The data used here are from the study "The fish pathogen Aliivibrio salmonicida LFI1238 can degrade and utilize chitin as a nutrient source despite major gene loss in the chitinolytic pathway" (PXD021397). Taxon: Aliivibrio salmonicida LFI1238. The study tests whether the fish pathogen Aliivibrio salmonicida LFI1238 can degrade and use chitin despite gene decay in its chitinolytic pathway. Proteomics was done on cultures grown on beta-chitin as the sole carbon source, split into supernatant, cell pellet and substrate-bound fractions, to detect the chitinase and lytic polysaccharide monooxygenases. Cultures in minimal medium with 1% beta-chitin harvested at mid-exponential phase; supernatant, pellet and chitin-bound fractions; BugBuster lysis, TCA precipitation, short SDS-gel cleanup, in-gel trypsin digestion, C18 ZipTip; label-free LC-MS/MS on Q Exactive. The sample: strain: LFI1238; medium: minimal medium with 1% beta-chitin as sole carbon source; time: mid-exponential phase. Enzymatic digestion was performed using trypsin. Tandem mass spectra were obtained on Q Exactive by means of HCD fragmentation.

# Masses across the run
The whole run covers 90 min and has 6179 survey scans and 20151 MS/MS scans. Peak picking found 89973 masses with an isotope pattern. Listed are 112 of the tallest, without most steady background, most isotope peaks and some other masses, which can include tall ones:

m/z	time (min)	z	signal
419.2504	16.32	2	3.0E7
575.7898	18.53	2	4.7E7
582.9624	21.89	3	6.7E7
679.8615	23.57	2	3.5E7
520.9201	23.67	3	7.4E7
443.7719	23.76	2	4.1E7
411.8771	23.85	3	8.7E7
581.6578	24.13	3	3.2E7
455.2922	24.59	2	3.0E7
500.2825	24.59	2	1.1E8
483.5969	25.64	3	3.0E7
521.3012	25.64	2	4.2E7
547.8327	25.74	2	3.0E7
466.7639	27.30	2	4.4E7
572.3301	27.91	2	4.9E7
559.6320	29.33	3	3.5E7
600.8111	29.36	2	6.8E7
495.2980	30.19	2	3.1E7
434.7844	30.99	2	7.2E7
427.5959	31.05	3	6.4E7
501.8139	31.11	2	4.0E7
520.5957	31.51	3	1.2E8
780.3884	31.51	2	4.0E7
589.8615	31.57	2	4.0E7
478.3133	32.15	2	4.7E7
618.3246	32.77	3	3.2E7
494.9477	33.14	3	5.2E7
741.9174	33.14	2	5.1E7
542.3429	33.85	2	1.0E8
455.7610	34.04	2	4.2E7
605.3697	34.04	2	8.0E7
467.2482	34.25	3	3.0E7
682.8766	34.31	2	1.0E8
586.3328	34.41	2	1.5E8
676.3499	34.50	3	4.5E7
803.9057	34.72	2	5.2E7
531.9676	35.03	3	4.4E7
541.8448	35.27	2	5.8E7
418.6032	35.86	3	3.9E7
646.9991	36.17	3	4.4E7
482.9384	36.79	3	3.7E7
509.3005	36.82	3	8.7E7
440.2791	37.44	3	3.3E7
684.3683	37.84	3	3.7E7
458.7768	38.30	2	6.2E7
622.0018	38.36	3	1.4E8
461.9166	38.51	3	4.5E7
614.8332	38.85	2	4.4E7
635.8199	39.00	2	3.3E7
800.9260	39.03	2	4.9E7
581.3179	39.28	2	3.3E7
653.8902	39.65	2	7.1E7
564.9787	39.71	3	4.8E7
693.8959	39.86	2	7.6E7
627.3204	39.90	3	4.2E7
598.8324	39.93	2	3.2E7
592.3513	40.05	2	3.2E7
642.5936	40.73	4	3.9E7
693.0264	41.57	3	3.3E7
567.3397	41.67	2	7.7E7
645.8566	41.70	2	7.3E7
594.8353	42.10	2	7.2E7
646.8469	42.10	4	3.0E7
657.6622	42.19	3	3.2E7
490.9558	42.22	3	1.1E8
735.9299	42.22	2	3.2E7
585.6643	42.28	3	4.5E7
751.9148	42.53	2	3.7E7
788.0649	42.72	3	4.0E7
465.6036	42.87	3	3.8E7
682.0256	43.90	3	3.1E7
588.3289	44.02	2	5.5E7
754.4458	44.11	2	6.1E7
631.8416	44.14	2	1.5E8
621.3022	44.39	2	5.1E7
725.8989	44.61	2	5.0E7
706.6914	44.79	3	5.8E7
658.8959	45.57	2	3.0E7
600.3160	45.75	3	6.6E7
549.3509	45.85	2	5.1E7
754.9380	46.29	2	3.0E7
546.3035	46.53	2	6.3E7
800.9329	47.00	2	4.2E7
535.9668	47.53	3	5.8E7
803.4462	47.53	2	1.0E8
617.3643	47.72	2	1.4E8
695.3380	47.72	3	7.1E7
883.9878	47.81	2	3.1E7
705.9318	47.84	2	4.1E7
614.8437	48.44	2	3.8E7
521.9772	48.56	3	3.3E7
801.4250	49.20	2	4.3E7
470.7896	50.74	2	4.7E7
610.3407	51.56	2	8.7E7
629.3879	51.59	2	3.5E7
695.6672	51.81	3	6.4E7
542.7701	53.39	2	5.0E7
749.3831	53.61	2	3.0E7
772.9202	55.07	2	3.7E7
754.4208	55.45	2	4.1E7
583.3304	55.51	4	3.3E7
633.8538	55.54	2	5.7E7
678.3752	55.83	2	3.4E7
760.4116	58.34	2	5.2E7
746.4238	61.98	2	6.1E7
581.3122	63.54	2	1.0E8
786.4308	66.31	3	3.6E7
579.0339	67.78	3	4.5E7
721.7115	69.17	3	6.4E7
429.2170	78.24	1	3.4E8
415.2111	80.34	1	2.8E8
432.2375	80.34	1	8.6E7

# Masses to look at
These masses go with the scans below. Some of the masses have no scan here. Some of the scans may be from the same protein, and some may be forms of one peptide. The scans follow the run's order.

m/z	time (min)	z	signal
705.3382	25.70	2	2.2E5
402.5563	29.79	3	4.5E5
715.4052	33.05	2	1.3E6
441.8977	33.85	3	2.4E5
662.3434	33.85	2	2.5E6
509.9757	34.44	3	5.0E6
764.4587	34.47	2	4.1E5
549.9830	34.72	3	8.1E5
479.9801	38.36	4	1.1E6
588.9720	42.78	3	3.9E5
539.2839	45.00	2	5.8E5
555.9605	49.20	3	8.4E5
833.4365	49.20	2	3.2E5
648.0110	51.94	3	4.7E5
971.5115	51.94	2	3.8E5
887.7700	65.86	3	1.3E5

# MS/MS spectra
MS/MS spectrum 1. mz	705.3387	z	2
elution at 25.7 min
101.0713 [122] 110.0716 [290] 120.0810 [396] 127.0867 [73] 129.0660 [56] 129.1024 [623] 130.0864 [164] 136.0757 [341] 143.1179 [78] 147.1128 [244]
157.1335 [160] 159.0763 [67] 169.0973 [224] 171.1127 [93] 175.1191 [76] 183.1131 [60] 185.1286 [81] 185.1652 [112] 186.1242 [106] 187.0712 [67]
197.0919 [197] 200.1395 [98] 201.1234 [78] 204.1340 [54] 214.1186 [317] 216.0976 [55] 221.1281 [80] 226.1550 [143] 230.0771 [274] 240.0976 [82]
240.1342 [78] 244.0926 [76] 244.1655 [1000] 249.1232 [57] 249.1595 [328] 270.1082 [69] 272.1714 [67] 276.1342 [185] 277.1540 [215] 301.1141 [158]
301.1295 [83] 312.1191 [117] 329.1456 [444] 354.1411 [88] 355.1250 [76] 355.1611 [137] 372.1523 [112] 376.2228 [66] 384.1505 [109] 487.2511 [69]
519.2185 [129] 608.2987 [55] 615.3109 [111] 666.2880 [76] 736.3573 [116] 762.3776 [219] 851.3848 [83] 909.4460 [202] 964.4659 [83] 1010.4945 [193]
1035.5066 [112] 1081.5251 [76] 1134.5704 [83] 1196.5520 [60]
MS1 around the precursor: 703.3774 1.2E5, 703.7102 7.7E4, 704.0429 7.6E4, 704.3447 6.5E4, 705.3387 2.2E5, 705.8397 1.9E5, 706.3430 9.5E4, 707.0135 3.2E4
Marked peaks:
147.1128  y1 +K
244.1655  y2 +P
487.2511  y4 +QD
615.3109  y5 +Q
762.3776  y6 +F
909.4460  y7 +F
1010.4945  y8 +T
1081.5251  y9 +A
1196.5520  y10 +D
214.1186  b2 +VN
329.1456  b3 +D
129.1024  y1-H2O
130.0864  y1-NH3
226.1550  y2-H2O
197.0919  b2-NH3
312.1191  b3-NH3
186.1242  a2
301.1141  internal NDA
372.1523  internal QQD
519.2185  internal FQQD
101.0713  imm. Q
120.0810  imm. F
Top hit: VNDATFFQQDPK
How sure: very high, 99%
Protein: ATP-binding protein Uup (uup, B6ELS0)
Another precursor seems to contribute: YIVALDQGTTSSR/2 at m/z 705.87, with y1 175.1191, b2 277.1540, b3 376.2228, y6 608.2987, y7 736.3573, y8 851.3848, y9 964.4659, y10 1035.5066, y11 1134.5704

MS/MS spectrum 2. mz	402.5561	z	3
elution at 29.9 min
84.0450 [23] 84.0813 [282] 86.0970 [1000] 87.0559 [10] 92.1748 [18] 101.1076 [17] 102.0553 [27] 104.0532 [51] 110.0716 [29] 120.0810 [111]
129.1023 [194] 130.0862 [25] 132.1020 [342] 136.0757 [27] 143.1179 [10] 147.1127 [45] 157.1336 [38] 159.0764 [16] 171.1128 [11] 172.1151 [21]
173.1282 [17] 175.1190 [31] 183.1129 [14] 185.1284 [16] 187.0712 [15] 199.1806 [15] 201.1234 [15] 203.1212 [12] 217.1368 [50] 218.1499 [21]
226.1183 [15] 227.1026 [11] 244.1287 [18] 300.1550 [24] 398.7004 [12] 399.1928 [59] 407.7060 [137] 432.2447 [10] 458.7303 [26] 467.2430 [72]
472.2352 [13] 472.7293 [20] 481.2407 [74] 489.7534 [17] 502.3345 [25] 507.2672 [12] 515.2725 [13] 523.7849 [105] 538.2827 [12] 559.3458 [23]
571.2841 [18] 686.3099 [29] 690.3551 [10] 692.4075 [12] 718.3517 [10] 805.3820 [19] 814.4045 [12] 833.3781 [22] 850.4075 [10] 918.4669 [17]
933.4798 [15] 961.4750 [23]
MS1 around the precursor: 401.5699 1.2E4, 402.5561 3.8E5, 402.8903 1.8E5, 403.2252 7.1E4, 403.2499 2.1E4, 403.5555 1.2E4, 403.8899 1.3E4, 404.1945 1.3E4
Marked peaks:
132.1020  y1 +L
244.1287  b2 +KD
814.4045  b7
407.7060  b7++
961.4750  b8 +F
481.2407  b8++
226.1183  b2-H2O
227.1026  b2-NH3
398.7004  b7-H2O++
399.1928  b7-NH3++
472.2352  b8-H2O++
472.7293  b8-NH3++
101.1076  a1
933.4798  a8
159.0764  internal DA-CO
187.0712  internal DA
300.1550  internal AEV
84.0450  imm. E-H2O
84.0813  imm. K-NH3
86.0970  imm. L/I
102.0553  imm. E
120.0810  imm. F
Top hit: KDAEVRDFIL
How sure: high, 90%
Protein: Fructose-1,6-bisphosphatase (glpX, B6EPL8)

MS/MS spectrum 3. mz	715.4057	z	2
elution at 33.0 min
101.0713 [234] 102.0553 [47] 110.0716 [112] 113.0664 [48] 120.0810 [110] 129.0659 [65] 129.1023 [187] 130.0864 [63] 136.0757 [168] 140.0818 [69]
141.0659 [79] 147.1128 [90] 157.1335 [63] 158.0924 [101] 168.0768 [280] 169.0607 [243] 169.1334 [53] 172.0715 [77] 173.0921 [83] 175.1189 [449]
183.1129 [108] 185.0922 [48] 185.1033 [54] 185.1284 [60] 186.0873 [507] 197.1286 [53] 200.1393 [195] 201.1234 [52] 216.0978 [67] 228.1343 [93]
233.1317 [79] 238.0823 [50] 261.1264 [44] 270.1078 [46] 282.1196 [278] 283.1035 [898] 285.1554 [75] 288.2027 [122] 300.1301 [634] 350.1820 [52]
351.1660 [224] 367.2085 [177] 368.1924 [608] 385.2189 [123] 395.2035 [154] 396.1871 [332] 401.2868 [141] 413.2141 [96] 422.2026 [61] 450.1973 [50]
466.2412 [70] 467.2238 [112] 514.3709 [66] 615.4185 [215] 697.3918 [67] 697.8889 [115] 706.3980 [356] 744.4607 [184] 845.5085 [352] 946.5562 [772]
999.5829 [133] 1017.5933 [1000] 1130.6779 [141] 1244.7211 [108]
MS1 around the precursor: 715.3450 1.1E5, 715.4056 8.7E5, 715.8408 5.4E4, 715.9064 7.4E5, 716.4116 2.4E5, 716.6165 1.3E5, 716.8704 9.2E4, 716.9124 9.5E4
Marked peaks:
175.1189  y1 +R
288.2027  y2 +I
401.2868  y3 +L
514.3709  y4 +L
615.4185  y5 +T
744.4607  y6 +E
845.5085  y7 +T
946.5562  y8 +T
1017.5933  y9 +A
1130.6779  y10 +I
1244.7211  y11 +N
186.0873  b2 +QG
300.1301  b3 +N
413.2141  b4 +I
999.5829  y9-H2O
168.0768  b2-H2O
169.0607  b2-NH3
282.1196  b3-H2O
283.1035  b3-NH3
395.2035  b4-H2O
396.1871  b4-NH3
466.2412  b5-H2O
467.2238  b5-NH3
101.0713  a1
158.0924  a2
385.2189  a4
706.3980  parent-H2O++
157.1335  internal IA-CO
172.0715  internal GN
173.0921  internal AT
185.1284  internal IA
200.1393  internal NI-CO
228.1343  internal NI
285.1554  internal GNI
102.0553  imm. E
Top hit: QGNIATTETLLIR
How sure: very high, 99%
Protein: Fructose-1,6-bisphosphatase (glpX, B6EPL8)

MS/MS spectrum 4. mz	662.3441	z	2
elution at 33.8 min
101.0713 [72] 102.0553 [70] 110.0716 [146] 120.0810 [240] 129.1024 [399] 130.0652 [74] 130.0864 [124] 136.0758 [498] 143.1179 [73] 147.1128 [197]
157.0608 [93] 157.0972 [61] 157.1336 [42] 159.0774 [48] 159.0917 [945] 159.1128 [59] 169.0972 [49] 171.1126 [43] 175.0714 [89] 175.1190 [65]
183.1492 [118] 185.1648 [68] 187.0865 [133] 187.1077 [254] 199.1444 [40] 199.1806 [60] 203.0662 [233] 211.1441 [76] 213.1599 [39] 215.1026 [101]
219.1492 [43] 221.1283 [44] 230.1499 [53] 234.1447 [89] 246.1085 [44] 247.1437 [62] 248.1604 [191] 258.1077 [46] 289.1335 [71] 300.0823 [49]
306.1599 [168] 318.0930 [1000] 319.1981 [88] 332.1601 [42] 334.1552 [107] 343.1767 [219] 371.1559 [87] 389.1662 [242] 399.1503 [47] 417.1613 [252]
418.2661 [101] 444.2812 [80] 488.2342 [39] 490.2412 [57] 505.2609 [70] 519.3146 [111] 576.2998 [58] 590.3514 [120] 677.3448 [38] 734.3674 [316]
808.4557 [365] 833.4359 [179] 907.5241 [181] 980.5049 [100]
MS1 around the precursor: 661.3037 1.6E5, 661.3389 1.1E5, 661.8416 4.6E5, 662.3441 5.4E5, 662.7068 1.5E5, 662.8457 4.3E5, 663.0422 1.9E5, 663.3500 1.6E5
Marked peaks:
147.1128  y1 +K
248.1604  y2 +T
418.2661  y4 +GI
519.3146  y5 +T
590.3514  y6 +A
808.4557  y8 +FA
907.5241  y9 +V
203.0662  b2 +SD
318.0930  b3 +D
417.1613  b4 +V
129.1024  y1-H2O
130.0864  y1-NH3
230.1499  y2-H2O
300.0823  b3-H2O
399.1503  b4-H2O
175.0714  a2
389.1662  a4
120.0810  imm. F
Top hit: SDDVVFAATGITK
How sure: very high, 99%
Protein: Fructose-1,6-bisphosphatase (glpX, B6EPL8)

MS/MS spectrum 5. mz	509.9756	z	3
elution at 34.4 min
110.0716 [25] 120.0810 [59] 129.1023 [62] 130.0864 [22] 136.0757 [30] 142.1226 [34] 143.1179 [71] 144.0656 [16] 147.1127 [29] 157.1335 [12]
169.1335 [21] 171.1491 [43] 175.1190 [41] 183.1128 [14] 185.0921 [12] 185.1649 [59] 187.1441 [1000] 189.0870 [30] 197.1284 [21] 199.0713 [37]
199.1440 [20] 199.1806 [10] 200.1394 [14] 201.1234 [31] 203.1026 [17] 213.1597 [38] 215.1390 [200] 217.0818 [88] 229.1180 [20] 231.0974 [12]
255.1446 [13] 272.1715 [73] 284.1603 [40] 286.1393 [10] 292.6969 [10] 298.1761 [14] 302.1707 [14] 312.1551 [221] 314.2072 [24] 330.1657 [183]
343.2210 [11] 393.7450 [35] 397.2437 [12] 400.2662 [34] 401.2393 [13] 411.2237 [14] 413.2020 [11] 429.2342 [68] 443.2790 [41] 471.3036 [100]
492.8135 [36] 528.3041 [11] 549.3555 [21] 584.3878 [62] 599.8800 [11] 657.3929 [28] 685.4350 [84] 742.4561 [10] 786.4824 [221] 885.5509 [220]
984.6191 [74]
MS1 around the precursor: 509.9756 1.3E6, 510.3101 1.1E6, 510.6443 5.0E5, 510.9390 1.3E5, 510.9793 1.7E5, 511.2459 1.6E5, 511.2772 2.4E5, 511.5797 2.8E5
Marked peaks:
175.1190  y1 +R
272.1715  y2 +P
400.2662  y3 +K
471.3036  y4 +A
584.3878  y5 +L
292.6969  y5++
685.4350  y6 +T
343.2210  y6++
786.4824  y7 +T
393.7450  y7++
885.5509  y8 +V
443.2790  y8++
984.6191  y9 +V
492.8135  y9++
549.3555  y10++ +L
599.8800  y11++ +T
657.3929  y12++ +D
215.1390  b2 +TL
330.1657  b3 +D
255.1446  y2-NH3
197.1284  b2-H2O
312.1551  b3-H2O
413.2020  b4-H2O
187.1441  a2
302.1707  a3
171.1491  internal VV-CO
183.1128  internal VT-H2O
185.0921  internal TT-H2O
185.1649  internal LV-CO
189.0870  internal DT-CO
199.0713  internal DT-H2O
199.1440  internal VV
200.1394  internal AK
201.1234  internal VT
203.1026  internal TT
213.1597  internal LV
217.0818  internal DT
229.1180  internal LD
314.2072  internal TLV
401.2393  internal VVTT
429.2342  internal DTLV
Top hit: TLDTLVVTTLAKPR
How sure: very high, 99%
Protein: Fructose-1,6-bisphosphatase (glpX, B6EPL8)

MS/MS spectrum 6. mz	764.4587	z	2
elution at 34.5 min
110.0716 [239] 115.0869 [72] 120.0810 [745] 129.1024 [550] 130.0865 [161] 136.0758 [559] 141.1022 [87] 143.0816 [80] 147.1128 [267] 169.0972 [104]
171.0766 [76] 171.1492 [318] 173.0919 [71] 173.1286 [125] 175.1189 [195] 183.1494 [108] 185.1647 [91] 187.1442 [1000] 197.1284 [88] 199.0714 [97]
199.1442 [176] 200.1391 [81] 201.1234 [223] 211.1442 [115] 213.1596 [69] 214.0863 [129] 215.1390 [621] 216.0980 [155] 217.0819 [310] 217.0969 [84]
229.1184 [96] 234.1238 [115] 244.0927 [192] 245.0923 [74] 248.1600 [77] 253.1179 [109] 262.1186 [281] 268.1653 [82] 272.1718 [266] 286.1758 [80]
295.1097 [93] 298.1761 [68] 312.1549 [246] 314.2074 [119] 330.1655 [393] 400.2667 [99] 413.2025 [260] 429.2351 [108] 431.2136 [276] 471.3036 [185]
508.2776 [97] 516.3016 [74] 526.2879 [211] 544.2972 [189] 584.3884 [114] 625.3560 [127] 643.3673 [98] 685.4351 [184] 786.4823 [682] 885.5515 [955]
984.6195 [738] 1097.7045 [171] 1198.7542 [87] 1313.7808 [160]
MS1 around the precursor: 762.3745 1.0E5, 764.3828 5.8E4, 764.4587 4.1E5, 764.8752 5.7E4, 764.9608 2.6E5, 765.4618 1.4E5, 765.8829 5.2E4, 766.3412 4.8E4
Same neutral mass as scan 5, at another charge and at about the same time. The peaks in common include that scan's y2, y3, y4, y5, y6, y7, y8 and y9.
Marked peaks:
175.1189  y1 +R
272.1718  y2 +P
400.2667  y3 +K
471.3036  y4 +A
584.3884  y5 +L
685.4351  y6 +T
786.4823  y7 +T
885.5515  y8 +V
984.6195  y9 +V
1097.7045  y10 +L
1198.7542  y11 +T
1313.7808  y12 +D
215.1390  b2 +TL
330.1655  b3 +D
431.2136  b4 +T
544.2972  b5 +L
643.3673  b6 +V
197.1284  b2-H2O
312.1549  b3-H2O
413.2025  b4-H2O
526.2879  b5-H2O
625.3560  b6-H2O
187.1442  a2
516.3016  a5
171.1492  internal VV-CO
173.1286  internal VT-CO
185.1647  internal LV-CO
199.0714  internal DT-H2O
199.1442  internal VV
200.1391  internal AK
201.1234  internal VT
213.1596  internal LV
217.0819  internal DT
229.1184  internal LD
268.1653  internal TLA-H2O
286.1758  internal TLA
314.2074  internal TLV
429.2351  internal DTLV
Top hit: TLDTLVVTTLAKPR
How sure: very high, 99%
Protein: Fructose-1,6-bisphosphatase (glpX, B6EPL8)

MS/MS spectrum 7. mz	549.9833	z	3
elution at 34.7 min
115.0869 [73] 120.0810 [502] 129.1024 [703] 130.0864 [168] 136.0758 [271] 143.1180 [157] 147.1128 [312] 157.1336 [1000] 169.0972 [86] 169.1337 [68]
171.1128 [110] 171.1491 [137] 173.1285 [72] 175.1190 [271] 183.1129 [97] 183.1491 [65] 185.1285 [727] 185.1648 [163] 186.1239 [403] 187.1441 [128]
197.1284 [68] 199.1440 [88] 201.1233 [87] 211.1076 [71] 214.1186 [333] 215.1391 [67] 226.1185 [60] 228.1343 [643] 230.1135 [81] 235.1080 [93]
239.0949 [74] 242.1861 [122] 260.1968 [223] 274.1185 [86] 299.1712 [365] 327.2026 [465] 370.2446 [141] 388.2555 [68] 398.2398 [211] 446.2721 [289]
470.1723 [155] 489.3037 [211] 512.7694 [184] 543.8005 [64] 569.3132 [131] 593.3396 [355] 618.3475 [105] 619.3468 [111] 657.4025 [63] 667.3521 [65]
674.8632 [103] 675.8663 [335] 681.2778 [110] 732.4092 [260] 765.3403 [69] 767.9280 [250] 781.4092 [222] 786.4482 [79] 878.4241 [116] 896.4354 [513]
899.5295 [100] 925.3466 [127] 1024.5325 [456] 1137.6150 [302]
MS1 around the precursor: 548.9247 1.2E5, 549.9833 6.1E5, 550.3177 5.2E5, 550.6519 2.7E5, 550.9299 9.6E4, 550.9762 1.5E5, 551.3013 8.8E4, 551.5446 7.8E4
Marked peaks:
147.1128  y1 +K
260.1968  y2 +L
388.2555  y3 +Q
489.3037  y4 +T
618.3475  y5 +E
781.4092  y6 +Y
896.4354  y7 +D
1024.5325  y8 +K
512.7694  y8++
1137.6150  y9 +I
569.3132  y9++
675.8663  y11++ +NV
732.4092  y12++ +I
767.9280  y13++ +A
185.1285  b2 +LA
129.1024  y1-H2O
130.0864  y1-NH3
242.1861  y2-H2O
370.2446  y3-H2O
878.4241  y7-H2O
667.3521  y11-NH3++
157.1336  a2
186.1239  internal NV-CO
214.1186  internal NV
228.1343  internal IN
230.1135  internal TQ
299.1712  internal AIN
327.2026  internal INV
398.2398  internal AINV
136.0758  imm. Y
Top hit: LAINVIKDYETQLK
How sure: very high, 99%
Protein: Sodium/alanine symporter (VSAL_I2493, B6EKJ7)

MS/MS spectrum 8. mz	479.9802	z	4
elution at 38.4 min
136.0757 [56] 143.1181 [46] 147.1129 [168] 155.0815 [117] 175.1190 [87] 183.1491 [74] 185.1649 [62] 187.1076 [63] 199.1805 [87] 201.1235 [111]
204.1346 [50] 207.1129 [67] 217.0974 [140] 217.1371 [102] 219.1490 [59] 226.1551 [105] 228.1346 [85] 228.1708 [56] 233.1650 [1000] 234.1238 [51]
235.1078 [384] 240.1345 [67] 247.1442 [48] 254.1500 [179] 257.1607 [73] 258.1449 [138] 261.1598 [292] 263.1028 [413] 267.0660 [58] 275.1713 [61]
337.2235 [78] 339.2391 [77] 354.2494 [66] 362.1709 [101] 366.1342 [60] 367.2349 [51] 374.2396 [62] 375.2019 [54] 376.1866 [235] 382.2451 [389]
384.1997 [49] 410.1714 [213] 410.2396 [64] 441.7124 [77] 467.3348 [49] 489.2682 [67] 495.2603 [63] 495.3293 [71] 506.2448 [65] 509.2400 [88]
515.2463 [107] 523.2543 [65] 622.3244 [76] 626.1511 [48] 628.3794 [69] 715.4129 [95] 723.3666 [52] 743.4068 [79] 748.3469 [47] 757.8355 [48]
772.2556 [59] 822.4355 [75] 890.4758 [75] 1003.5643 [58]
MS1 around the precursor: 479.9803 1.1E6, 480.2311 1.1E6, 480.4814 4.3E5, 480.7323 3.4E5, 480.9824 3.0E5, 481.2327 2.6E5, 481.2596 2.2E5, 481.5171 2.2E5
Marked peaks: no assignments
Top hit: unassigned

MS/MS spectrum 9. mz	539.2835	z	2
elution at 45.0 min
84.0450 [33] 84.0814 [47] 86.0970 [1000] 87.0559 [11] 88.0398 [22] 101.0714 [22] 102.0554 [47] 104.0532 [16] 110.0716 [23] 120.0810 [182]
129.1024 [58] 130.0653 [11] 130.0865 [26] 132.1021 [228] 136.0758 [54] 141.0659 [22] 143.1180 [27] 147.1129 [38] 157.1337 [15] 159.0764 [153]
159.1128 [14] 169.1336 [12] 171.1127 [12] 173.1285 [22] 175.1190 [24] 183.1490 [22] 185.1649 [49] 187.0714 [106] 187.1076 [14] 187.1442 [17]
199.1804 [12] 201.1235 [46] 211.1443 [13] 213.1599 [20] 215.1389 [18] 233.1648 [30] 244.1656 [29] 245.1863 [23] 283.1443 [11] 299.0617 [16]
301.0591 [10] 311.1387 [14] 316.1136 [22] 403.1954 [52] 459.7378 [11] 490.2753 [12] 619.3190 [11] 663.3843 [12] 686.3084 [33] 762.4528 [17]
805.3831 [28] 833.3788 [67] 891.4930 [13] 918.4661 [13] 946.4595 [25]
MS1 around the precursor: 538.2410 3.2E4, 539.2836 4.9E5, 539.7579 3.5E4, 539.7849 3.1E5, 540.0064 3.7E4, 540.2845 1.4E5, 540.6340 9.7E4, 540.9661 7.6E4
Against scan 2, this peptide measures about 128.09 Da lighter. Shared peaks include scan 2's y1. Moved by the same mass: scan 2's b7 to 686.3084 (b6 here), b8 to 833.3788 (b7 here).
Marked peaks:
132.1021  y1 +L
245.1863  y2 +I
663.3843  y5 +RDF
762.4528  y6 +V
891.4930  y7 +E
187.0714  b2 +DA
316.1136  b3 +E
686.3084  b6 +VRD
833.3788  b7 +F
946.4595  b8 +I
88.0398  a1
159.0764  a2
805.3831  a7
918.4661  a8
84.0450  imm. E-H2O
86.0970  imm. L/I
102.0554  imm. E
120.0810  imm. F
Top hit: DAEVRDFIL
How sure: very high, 99%
Protein: Fructose-1,6-bisphosphatase (glpX, B6EPL8)

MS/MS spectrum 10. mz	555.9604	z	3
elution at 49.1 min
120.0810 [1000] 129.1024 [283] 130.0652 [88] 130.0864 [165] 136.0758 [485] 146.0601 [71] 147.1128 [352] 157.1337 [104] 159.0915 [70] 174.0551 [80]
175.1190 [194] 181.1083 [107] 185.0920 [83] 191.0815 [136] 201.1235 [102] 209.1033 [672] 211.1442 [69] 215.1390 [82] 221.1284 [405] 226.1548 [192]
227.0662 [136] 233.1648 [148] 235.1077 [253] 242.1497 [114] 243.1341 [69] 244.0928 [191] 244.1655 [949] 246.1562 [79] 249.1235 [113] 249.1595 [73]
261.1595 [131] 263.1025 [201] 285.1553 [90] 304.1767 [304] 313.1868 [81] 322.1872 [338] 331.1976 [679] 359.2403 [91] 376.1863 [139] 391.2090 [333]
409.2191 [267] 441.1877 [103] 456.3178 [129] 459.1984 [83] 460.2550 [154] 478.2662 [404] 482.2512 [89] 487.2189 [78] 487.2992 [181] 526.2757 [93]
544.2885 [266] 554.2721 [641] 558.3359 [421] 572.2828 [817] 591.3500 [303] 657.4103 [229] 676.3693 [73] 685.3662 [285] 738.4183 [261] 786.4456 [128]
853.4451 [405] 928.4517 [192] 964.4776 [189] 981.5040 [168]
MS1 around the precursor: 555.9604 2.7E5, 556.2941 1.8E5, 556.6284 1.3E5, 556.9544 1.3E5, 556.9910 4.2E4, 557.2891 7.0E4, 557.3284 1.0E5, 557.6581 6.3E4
Marked peaks:
147.1128  y1 +K
244.1655  y2 +P
331.1976  y3 +S
478.2662  y4 +F
591.3500  y5 +L
738.4183  y6 +F
853.4451  y7 +D
981.5040  y8 +Q
209.1033  b2 +HA
322.1872  b3 +L
409.2191  b4 +S
572.2828  b5 +Y
685.3662  b6 +L
928.4517  b8 +QD
129.1024  y1-H2O
130.0864  y1-NH3
226.1548  y2-H2O
313.1868  y3-H2O
460.2550  y4-H2O
964.4776  y8-NH3
482.2512  y8-H2O++
304.1767  b3-H2O
391.2090  b4-H2O
554.2721  b5-H2O
181.1083  a2
544.2885  a5
185.0920  internal SP
201.1235  internal LS
233.1648  internal FL-CO
235.1077  internal FS
242.1497  internal LQ
244.0928  internal QD
261.1595  internal FL
263.1025  internal DF
376.1863  internal DFL
120.0810  imm. F
136.0758  imm. Y
Top hit: HALSYLQDFLFSPK
How sure: very high, 99%
Protein: ATP-binding protein Uup (uup, B6ELS0)

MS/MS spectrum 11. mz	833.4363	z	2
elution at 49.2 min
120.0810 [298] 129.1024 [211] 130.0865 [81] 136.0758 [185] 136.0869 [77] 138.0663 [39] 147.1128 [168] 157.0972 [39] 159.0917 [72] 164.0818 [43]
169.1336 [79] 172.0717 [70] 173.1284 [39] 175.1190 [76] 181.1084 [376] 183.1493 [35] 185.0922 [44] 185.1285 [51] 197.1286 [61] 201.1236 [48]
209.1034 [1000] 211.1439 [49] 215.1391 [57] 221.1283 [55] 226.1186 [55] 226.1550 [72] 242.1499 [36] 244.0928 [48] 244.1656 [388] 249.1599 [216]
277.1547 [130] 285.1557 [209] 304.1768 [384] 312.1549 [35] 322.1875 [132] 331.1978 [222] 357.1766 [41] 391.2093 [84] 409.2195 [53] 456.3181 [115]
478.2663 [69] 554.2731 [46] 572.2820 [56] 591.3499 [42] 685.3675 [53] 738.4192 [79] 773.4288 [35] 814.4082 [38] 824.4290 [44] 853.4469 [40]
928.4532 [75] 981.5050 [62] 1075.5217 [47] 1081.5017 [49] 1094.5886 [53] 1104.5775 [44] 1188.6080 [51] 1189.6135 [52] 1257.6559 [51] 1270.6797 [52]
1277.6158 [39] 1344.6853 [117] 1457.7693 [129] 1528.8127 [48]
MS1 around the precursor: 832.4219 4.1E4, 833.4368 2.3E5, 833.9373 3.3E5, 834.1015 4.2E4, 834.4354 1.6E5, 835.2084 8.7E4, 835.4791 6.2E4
The same neutral mass as scan 10, in a different charge state and at about the same time. Recurring here: scan 10's y1, y2, y3, y4, y5, y6, y7 and y8.
Marked peaks:
147.1128  y1 +K
244.1656  y2 +P
331.1978  y3 +S
478.2663  y4 +F
591.3499  y5 +L
738.4192  y6 +F
853.4469  y7 +D
981.5050  y8 +Q
1094.5886  y9 +L
1257.6559  y10 +Y
1344.6853  y11 +S
1457.7693  y12 +L
1528.8127  y13 +A
209.1034  b2 +HA
322.1875  b3 +L
409.2195  b4 +S
572.2820  b5 +Y
685.3675  b6 +L
928.4532  b8 +QD
1075.5217  b9 +F
1188.6080  b10 +L
129.1024  y1-H2O
130.0865  y1-NH3
226.1550  y2-H2O
304.1768  b3-H2O
391.2093  b4-H2O
554.2731  b5-H2O
181.1084  a2
824.4290  parent-H2O++
157.0972  internal SP-CO
173.1284  internal LS-CO
185.0922  internal SP
185.1285  internal AL
201.1236  internal LS
242.1499  internal LQ
244.0928  internal QD
249.1599  internal YL-CO
277.1547  internal YL
357.1766  internal LQD
120.0810  imm. F
136.0758  imm. Y
1189.6135  b10 isotope
Top hit: HALSYLQDFLFSPK
How sure: very high, 99%
Protein: ATP-binding protein Uup (uup, B6ELS0)

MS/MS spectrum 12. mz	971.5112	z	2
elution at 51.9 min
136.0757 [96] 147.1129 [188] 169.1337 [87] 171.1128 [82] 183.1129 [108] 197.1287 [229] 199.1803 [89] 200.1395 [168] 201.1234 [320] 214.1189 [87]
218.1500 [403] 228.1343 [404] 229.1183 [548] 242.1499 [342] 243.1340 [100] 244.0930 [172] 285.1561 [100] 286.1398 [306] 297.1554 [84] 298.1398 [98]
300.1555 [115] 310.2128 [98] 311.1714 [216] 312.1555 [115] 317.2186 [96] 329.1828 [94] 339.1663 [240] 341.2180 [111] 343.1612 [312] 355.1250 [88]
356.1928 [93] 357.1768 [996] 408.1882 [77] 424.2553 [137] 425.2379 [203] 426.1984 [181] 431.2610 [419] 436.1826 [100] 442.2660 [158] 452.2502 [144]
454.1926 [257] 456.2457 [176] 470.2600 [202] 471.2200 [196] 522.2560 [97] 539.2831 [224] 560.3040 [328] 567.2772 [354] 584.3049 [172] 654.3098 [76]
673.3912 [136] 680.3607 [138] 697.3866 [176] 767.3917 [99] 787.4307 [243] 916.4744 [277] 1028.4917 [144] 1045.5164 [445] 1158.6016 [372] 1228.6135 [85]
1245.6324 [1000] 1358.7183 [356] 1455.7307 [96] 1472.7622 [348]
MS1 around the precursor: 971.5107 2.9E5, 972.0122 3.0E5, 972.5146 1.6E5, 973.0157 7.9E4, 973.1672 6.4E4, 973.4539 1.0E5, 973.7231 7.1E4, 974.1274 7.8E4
Marked peaks:
147.1129  y1 +K
218.1500  y2 +A
317.2186  y3 +V
431.2610  y4 +N
560.3040  y5 +E
673.3912  y6 +L
787.4307  y7 +N
916.4744  y8 +E
1045.5164  y9 +E
1158.6016  y10 +L
1245.6324  y11 +S
1358.7183  y12 +L
1472.7622  y13 +N
242.1499  b3 +GAI
357.1768  b4 +D
470.2600  b5 +L
584.3049  b6 +N
697.3866  b7 +L
200.1395  y2-H2O
201.1234  y2-NH3
1028.4917  y9-NH3
1228.6135  y11-NH3
1455.7307  y13-NH3
339.1663  b4-H2O
452.2502  b5-H2O
567.2772  b6-NH3
680.3607  b7-NH3
767.3917  b8-NH3
329.1828  a4
442.2660  a5
171.1128  internal VA
214.1189  internal NV
228.1343  internal LN
229.1183  internal ID
243.1340  internal LE
244.0930  internal EN
285.1561  internal NVA
300.1555  internal AID
341.2180  internal LNL
343.1612  internal DLN
456.2457  internal IDLN
471.2200  internal NLEN
Top hit: GAIDLNLSLEENLENVAK
How sure: very high, 99%
Protein: Fructose-1,6-bisphosphatase (glpX, B6EPL8)

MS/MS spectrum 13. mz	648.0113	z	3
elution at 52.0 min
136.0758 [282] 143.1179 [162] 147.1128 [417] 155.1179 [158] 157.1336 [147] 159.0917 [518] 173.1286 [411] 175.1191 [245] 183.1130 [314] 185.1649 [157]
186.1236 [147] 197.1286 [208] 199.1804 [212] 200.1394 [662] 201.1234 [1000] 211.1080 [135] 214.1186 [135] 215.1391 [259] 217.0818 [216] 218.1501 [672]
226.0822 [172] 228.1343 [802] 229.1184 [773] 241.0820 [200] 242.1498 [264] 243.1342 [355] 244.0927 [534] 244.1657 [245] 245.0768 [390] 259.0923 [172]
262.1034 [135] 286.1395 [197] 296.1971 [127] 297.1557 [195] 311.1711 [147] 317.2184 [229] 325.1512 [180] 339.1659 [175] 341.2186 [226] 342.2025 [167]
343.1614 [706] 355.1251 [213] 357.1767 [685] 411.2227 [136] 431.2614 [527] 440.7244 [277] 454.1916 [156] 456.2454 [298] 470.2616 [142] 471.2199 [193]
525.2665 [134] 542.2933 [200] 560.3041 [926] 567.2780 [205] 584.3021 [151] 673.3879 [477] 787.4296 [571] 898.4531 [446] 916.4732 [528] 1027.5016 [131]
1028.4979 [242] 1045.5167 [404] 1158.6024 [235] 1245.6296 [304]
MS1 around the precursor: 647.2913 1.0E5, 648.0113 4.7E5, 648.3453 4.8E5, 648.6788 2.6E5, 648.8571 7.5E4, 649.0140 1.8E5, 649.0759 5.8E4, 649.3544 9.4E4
The same neutral mass as scan 12, at another charge and at about the same time. Recurring here: that scan's y4, y5, y6, y7, y8, y9, y10 and y11.
Marked peaks:
147.1128  y1 +K
218.1501  y2 +A
317.2184  y3 +V
431.2614  y4 +N
560.3041  y5 +E
673.3879  y6 +L
787.4296  y7 +N
916.4732  y8 +E
1045.5167  y9 +E
1158.6024  y10 +L
1245.6296  y11 +S
242.1498  b3 +GAI
357.1767  b4 +D
470.2616  b5 +L
584.3021  b6 +N
200.1394  y2-H2O
201.1234  y2-NH3
542.2933  y5-H2O
1027.5016  y9-H2O
1028.4979  y9-NH3
339.1659  b4-H2O
567.2780  b6-NH3
186.1236  internal NV-CO
214.1186  internal NV
215.1391  internal LE-CO
226.0822  internal EN-H2O
228.1343  internal LN
229.1184  internal ID
241.0820  internal EE-H2O
243.1342  internal LE
244.0927  internal EN
259.0923  internal EE
341.2186  internal LNL
342.2025  internal IDL
343.1614  internal DLN
456.2454  internal IDLN
471.2199  internal NLEN
Top hit: GAIDLNLSLEENLENVAK
How sure: very high, 99%
Protein: Fructose-1,6-bisphosphatase (glpX, B6EPL8)

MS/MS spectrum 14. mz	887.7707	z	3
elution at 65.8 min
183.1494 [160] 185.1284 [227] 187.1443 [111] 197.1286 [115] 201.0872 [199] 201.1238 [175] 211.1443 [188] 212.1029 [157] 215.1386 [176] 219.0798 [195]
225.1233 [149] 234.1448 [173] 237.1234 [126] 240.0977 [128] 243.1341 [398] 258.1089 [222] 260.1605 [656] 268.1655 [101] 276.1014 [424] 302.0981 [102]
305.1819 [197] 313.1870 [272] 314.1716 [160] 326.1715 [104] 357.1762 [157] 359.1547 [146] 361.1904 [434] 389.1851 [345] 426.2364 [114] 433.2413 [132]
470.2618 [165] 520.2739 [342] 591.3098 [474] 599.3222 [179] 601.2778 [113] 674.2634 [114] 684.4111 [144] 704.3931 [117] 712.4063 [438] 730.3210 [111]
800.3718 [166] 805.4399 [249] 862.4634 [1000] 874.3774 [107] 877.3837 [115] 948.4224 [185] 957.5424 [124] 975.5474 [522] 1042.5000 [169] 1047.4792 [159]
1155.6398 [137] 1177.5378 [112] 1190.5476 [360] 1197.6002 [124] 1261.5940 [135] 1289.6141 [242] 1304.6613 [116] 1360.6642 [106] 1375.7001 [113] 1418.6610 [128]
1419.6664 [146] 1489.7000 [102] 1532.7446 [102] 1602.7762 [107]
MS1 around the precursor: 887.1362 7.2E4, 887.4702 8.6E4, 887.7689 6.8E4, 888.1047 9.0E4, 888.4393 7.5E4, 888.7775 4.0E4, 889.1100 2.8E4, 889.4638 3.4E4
Marked peaks:
260.1605  y2 +LQ
185.1284  b2 +LA
313.1870  b3 +Q
800.3718  b7
1042.5000  b9 +LE
243.1341  y2-NH3
314.1716  y3-NH3
1602.7762  y13-NH3
Top hit: LAQTEQELEVAFERWEELEALQ
How sure: low, 60%
Protein: ATP-binding protein Uup (uup, B6ELS0), if the peptide is right

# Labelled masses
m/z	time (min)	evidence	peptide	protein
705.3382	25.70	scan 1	VNDATFFQQDPK	uup
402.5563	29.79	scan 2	KDAEVRDFIL	glpX
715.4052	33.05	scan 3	QGNIATTETLLIR	glpX
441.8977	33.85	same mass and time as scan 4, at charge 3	SDDVVFAATGITK	glpX
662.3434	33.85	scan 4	SDDVVFAATGITK	glpX
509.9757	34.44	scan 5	TLDTLVVTTLAKPR	glpX
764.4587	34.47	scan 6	TLDTLVVTTLAKPR	glpX
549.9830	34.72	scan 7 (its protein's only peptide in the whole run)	LAINVIKDYETQLK	Sodium/alanine symporter (B6EKJ7) (rests on one peptide)
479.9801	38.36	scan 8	not assigned	-
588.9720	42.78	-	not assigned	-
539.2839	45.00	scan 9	DAEVRDFIL	glpX
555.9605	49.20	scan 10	HALSYLQDFLFSPK	uup
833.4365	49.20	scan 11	HALSYLQDFLFSPK	uup
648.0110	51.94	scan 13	GAIDLNLSLEENLENVAK	glpX
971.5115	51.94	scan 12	GAIDLNLSLEENLENVAK	glpX
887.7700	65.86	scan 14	LAQTEQELEVAFERWEELEALQ (uncertain)	uup, if the peptide is right

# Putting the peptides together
- Scans 1, 10 and 11: 2 peptides of ATP-binding protein Uup (uup, B6ELS0). These scans cover residues 419-432 and 595-606 of its 636 residues. Scan 14 may belong here too.
- Scans 2, 3, 4, 5, 6, 9, 12 and 13: 6 peptides of Fructose-1,6-bisphosphatase (glpX, B6EPL8). These scans cover residues 130-147, 152-165, 274-286, 296-308 and 326-335 of its 335 residues.